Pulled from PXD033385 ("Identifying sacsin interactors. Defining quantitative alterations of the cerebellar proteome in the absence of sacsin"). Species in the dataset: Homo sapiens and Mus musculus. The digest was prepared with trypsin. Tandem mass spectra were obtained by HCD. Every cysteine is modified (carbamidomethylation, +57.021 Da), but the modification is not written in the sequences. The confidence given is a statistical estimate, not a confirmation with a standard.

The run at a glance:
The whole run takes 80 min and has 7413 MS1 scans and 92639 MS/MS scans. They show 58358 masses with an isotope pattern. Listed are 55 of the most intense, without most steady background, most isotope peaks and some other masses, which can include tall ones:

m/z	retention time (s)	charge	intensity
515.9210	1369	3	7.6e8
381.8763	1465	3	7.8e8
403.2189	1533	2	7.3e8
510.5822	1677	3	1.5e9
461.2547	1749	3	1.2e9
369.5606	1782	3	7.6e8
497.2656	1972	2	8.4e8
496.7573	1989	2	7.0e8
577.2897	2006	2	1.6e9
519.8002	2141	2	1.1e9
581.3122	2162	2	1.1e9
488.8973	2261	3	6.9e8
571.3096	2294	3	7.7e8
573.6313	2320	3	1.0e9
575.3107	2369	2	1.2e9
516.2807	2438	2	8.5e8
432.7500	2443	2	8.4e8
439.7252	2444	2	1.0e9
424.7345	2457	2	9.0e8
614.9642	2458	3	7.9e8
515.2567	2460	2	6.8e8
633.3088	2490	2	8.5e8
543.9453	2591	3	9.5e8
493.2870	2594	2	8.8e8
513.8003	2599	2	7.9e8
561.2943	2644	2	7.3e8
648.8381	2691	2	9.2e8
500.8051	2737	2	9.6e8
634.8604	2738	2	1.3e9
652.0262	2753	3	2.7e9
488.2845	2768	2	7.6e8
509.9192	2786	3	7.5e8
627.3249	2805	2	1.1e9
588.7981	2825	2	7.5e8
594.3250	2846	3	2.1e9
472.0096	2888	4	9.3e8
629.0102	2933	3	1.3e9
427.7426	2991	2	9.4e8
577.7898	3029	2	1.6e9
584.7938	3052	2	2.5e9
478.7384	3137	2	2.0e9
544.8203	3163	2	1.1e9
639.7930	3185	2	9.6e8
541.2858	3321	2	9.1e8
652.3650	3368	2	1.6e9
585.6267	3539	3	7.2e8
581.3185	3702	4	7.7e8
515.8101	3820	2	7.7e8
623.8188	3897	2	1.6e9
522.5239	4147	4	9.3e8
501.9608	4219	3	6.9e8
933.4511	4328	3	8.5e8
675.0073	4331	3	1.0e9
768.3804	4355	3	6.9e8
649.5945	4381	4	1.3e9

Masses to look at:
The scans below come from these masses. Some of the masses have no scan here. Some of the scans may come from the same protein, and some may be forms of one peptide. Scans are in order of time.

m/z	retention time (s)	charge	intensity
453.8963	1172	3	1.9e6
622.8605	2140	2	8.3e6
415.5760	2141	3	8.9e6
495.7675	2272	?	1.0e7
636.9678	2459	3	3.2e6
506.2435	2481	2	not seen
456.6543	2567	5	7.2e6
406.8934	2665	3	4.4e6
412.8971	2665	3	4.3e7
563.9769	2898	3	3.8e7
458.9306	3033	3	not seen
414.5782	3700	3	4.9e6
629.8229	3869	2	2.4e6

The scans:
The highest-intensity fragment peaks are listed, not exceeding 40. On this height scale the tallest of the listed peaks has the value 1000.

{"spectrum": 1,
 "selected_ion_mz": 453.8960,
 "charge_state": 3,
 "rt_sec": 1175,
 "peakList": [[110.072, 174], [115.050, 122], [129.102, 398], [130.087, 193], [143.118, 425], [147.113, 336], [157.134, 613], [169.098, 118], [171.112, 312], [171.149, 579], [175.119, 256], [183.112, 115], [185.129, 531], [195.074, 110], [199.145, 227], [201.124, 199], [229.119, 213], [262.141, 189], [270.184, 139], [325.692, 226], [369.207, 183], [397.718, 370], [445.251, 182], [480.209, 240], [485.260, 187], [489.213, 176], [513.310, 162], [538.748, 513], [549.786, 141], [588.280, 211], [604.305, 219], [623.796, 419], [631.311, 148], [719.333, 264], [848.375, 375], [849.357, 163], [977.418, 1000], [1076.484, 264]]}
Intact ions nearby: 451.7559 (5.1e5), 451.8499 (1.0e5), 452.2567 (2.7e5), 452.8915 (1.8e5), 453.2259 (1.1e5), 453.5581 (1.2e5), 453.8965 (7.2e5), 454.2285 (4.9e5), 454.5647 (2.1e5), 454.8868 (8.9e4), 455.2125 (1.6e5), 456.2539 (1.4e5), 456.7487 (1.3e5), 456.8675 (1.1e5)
Call: IAVVEEDGREDK
Match confidence: secure
Runners-up: nothing close
Assignments:
ion	m/z
y1-H2O	129.102
y1-NH3	130.087
AV-CO internal	143.118
y1	147.113
a2	157.134
AV internal	171.112
VV-CO internal	171.149
b2	185.129
VV internal	199.145
VE-CO internal	201.124
VE internal	229.119
y2	262.141
y8-H2O++	480.209
y8++	489.213
y9++	538.748
y10++	588.280
y5	604.305
y11++	623.796
y6	719.333
y7	848.375
y8	977.418
y9	1076.484

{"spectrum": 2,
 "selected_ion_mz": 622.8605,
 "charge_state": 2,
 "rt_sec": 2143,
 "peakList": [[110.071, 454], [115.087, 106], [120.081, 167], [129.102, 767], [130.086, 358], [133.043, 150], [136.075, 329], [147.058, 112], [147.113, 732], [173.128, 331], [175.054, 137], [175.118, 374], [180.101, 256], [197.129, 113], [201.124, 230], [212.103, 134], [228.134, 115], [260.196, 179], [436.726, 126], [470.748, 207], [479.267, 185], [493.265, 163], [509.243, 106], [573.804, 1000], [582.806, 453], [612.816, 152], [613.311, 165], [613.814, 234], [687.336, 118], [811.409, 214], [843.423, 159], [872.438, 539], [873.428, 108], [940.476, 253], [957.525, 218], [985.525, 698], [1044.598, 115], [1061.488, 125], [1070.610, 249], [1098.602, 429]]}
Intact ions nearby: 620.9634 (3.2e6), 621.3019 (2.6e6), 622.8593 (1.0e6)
Call: SLCLRQNLIK
Match confidence: probable
Runners-up: nothing close
Assignments:
ion	m/z
y1-H2O	129.102
y1-NH3	130.086
imm(C(cam))	133.043
y1	147.113
a2	173.128
b2	201.124
y2	260.196
b7++	436.726
b8++	493.265
b5-NH3	613.311
b7	872.438
a8	957.525
b8	985.525
y8	1044.598
a9	1070.610
b9	1098.602

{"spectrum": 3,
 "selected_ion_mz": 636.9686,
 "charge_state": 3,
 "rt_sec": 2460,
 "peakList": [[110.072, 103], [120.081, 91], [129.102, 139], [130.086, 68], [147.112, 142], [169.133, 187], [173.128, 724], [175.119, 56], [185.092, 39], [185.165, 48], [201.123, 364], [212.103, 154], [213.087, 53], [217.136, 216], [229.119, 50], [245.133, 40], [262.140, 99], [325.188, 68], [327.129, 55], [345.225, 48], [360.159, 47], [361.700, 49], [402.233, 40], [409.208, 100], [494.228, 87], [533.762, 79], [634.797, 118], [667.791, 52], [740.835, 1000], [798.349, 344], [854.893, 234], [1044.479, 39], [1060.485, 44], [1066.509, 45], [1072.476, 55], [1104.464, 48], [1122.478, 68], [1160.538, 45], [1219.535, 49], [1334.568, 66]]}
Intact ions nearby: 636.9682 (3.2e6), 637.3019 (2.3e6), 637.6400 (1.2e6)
Call: SLIDPDSDSRNNSVFDK
Match confidence: secure
Runners-up: nothing close
Assignments:
ion	m/z
imm(F)	120.081
y1-H2O	129.102
y1-NH3	130.086
y1	147.112
a2	173.128
DP-CO internal	185.092
b2	201.123
DP internal	213.087
ID internal	229.119
y2	262.140
y3	409.208
y9++	533.762
y11++	634.797
y13++	740.835
y14++	798.349
y15++	854.893

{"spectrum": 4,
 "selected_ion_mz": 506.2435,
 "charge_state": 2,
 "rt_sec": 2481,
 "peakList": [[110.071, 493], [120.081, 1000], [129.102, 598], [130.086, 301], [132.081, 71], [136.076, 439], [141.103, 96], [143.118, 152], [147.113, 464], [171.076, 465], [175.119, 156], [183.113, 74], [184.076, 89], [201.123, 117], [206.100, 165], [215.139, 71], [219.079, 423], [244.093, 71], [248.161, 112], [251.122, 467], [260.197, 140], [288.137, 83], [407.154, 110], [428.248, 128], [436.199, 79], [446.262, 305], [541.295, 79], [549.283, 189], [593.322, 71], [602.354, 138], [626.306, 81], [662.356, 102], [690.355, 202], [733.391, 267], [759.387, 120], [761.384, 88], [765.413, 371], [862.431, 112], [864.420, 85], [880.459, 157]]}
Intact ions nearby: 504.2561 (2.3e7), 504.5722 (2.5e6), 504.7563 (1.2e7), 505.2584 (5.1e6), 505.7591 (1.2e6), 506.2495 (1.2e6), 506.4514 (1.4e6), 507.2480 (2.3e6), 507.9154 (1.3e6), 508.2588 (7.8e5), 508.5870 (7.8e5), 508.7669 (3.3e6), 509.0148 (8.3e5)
Call: DMYDQVLK
Match confidence: probable
Runners-up: nothing close
Assignments:
ion	m/z
y1-H2O	129.102
y1-NH3	130.086
imm(Y)	136.076
y1	147.113
a2	219.079
y2	260.197
YDQ internal	407.154
y5	602.354
y6	765.413

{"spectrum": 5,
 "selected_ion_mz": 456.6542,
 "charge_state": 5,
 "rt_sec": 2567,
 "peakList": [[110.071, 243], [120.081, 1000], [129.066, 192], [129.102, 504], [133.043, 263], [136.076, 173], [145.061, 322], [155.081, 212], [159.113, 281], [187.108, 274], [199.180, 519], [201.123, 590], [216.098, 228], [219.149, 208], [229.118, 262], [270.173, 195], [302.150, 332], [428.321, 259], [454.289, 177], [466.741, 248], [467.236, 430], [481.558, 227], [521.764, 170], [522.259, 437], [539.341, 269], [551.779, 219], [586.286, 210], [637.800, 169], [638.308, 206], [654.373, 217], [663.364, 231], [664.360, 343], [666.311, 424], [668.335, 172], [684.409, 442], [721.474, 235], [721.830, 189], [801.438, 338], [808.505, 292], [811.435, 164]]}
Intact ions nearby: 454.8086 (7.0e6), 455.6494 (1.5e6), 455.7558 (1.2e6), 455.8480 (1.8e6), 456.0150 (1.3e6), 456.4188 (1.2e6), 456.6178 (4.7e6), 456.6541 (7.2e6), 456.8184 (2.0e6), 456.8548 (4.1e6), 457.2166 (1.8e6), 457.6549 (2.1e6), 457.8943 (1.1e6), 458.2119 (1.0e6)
Call: VSGALIRPLPSQQMFDHVRK
Match confidence: probable
Runners-up: nothing close
Assignments:
ion	m/z
imm(H)	110.071
imm(F)	120.081
y1-H2O	129.102
a2	159.113
b2	187.108
SGA internal	216.098
y4++	270.173
b9++	454.289
y7++	466.741
y8-H2O++	521.764
y8-NH3++	522.259
y4	539.341
y9-NH3++	586.286
y10++	638.308
y5	654.373
y6	801.438

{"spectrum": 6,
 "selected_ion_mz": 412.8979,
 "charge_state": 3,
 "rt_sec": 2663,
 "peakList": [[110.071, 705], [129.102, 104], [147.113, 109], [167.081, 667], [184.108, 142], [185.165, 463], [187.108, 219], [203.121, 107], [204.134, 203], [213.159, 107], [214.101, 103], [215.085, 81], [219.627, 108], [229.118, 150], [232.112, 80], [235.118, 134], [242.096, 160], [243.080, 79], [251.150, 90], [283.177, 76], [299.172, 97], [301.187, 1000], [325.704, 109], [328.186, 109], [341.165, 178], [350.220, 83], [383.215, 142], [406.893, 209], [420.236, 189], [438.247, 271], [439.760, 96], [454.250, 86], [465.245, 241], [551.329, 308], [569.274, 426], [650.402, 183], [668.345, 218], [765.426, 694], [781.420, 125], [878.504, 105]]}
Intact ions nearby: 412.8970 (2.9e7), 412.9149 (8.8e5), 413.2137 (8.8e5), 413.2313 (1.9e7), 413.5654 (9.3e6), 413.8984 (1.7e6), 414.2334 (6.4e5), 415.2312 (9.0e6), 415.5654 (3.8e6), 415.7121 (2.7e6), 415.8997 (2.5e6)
Call: QMVIDVLHPGK
Match confidence: secure
Runners-up: nothing close
Assignments:
ion	m/z
imm(H)	110.071
y1-H2O	129.102
y1	147.113
VI-CO internal	185.165
y2-NH3	187.108
y2	204.134
VI internal	213.159
y4++	219.627
ID internal	229.118
a2	232.112
HP internal	235.118
b2-H2O	242.096
b2-NH3	243.080
LH internal	251.150
y3-H2O	283.177
y3	301.187
y6++	325.704
VID internal	328.186
b3-H2O	341.165
VLH internal	350.220
y7++	383.215
precursor-H2O+++	406.893
y4-H2O	420.236
y4	438.247
y8++	439.760
b4-H2O	454.250
DVLH internal	465.245
y5	551.329
b5-H2O	569.274
y6	650.402
b6-H2O	668.345
y7	765.426
b7-H2O	781.420
y8	878.504

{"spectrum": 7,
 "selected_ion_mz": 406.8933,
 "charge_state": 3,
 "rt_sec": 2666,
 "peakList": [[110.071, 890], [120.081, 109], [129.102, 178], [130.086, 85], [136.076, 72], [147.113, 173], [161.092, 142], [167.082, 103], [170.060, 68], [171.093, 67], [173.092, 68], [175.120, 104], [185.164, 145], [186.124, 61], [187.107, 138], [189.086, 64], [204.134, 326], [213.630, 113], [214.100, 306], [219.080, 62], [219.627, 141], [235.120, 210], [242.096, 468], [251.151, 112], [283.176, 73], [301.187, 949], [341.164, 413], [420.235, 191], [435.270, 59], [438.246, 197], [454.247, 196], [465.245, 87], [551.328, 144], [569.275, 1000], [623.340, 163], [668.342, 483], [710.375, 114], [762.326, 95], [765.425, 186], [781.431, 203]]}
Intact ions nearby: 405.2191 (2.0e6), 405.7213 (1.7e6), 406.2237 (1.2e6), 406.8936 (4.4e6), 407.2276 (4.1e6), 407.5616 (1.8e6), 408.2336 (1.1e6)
Call: unidentified

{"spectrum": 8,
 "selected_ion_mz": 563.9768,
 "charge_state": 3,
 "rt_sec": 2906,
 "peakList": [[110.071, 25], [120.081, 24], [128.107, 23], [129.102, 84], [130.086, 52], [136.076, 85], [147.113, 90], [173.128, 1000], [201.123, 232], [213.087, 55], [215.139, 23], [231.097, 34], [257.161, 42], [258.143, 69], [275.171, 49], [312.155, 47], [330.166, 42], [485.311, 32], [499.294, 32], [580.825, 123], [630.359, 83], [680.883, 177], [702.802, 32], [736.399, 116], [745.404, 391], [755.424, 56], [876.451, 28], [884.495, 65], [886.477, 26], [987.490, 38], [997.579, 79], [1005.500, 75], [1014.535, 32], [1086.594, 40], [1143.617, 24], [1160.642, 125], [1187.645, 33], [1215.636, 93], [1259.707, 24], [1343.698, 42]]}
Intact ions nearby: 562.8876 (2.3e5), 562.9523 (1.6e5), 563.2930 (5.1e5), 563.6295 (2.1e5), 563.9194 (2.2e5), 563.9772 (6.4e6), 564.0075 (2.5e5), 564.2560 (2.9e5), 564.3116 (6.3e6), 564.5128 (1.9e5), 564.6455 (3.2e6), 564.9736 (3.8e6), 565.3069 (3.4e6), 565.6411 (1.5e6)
Call: SLETVYLERNPLQK
Match confidence: secure
Runners-up: nothing close
Assignments:
ion	m/z
y1-H2O	129.102
y1-NH3	130.086
imm(Y)	136.076
y1	147.113
a2	173.128
b2	201.123
ET-H2O internal	213.087
ET internal	231.097
y2-H2O	257.161
y2-NH3	258.143
y2	275.171
b3-H2O	312.155
b3	330.166
y4	485.311
y8++	499.294
y9++	580.825
y10++	630.359
y11++	680.883
y12-H2O++	736.399
y12++	745.404
y7	884.495
y8	997.579
y9-NH3	1143.617
y9	1160.642
y10	1259.707

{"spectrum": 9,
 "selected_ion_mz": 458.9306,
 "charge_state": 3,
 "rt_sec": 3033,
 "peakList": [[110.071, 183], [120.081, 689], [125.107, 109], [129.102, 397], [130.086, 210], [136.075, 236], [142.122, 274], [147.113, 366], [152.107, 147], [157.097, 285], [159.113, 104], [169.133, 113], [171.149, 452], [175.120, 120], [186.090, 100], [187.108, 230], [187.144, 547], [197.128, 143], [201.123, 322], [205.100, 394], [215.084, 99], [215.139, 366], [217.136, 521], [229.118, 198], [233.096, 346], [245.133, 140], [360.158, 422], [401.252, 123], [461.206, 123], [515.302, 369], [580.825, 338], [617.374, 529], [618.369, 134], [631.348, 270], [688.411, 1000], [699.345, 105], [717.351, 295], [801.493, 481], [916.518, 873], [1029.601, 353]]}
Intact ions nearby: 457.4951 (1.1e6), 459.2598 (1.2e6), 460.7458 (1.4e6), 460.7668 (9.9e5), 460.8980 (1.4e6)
Call: LTMLDIASNRIK
Match confidence: secure
Runners-up: nothing close
Assignments:
ion	m/z
y1-H2O	129.102
y1-NH3	130.086
y1	147.113
a2	187.144
b2-H2O	197.128
LD-CO internal	201.123
TM-CO internal	205.100
TM-H2O internal	215.084
b2	215.139
ML-CO internal	217.136
LD internal	229.118
TM internal	233.096
ML internal	245.133
MLD internal	360.158
y7++	401.252
TMLD internal	461.206
y9++	515.302
y10++	580.825
y5	617.374
y11++	631.348
y6	688.411
y7	801.493
y8	916.518
y9	1029.601

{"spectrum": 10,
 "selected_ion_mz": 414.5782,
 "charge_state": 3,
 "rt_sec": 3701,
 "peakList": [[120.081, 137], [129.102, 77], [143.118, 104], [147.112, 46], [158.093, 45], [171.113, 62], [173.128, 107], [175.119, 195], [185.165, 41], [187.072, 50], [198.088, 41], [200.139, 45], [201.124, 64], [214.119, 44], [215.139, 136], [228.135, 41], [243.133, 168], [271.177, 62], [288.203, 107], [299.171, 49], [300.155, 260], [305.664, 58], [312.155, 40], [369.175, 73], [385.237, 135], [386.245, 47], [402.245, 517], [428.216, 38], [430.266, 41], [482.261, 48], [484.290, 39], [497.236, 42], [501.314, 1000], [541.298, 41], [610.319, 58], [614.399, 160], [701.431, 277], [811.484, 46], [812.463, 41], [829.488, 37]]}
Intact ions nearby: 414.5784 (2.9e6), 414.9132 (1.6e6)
Call: IEGLQSLVNLR
Match confidence: secure
Runners-up: nothing close
Assignments:
ion	m/z
GL-CO internal	143.118
y1-NH3	158.093
GL internal	171.113
SL-CO internal	173.128
y1	175.119
EG internal	187.072
NL-CO internal	200.139
SL internal	201.124
VN internal	214.119
a2	215.139
NL internal	228.135
b2	243.133
y2-NH3	271.177
y2	288.203
GLQ internal	299.171
b3	300.155
y3	402.245
EGLQ internal	428.216
y4-NH3	484.290
y4	501.314
b5	541.298
b6-H2O	610.319
y5	614.399
y6	701.431
y7-H2O	811.484
y7-NH3	812.463
y7	829.488

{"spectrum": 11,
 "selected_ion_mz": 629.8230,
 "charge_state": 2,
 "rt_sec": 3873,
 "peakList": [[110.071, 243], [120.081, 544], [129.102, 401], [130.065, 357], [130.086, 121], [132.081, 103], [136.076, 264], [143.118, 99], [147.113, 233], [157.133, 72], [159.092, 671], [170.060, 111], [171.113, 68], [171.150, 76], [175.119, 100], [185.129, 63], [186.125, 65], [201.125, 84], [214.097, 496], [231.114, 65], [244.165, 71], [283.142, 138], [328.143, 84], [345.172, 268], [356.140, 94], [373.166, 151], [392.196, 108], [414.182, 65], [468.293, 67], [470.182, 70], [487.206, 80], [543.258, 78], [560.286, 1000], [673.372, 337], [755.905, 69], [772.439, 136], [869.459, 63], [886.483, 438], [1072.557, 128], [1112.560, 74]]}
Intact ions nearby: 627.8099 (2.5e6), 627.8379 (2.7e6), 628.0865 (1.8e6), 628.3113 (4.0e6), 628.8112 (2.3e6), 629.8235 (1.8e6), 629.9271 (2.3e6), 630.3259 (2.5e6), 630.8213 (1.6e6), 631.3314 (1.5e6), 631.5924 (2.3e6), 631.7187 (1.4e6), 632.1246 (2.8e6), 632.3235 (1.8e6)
Call: WWNVLPANMK
Match confidence: secure
Runners-up: nothing close
Assignments:
ion	m/z
y1-H2O	129.102
y1-NH3	130.086
y1	147.113
imm(W)	159.092
PAN internal	283.142
a2	345.172
b2	373.166
y3	392.196
PANM internal	414.182
b3-NH3	470.182
b3	487.206
y5-NH3	543.258
y5	560.286
y6	673.372
y7	772.439
y8-NH3	869.459
y8	886.483
y9	1072.557

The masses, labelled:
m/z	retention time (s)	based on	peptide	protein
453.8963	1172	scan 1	IAVVEEDGREDK	Ppfia2
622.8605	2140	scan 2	SLCLRQNLIK	Ppp1r7
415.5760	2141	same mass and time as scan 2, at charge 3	SLCLRQNLIK	Ppp1r7
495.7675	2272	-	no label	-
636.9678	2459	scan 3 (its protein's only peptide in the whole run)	SLIDPDSDSRNNSVFDK	Wwp1 (rests on one peptide)
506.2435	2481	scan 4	DMYDQVLK	Acaca (or a close relative)
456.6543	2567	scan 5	VSGALIRPLPSQQMFDHVRK	Tmx3
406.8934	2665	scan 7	no label	-
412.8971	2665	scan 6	QMVIDVLHPGK	Rps24
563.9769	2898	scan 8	SLETVYLERNPLQK	Ppp1r7
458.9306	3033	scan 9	LTMLDIASNRIK	Ppp1r7
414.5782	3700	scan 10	IEGLQSLVNLR	Ppp1r7
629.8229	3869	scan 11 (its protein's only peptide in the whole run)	WWNVLPANMK	Elapor2 (rests on one peptide)

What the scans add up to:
- Scans 2, 8, 9 and 10: 4 peptides of Protein phosphatase 1 regulatory subunit 7 (Ppp1r7, Q3UM45). These scans cover residues 103-112, 246-256, 277-288 and 323-336 of its 361 residues.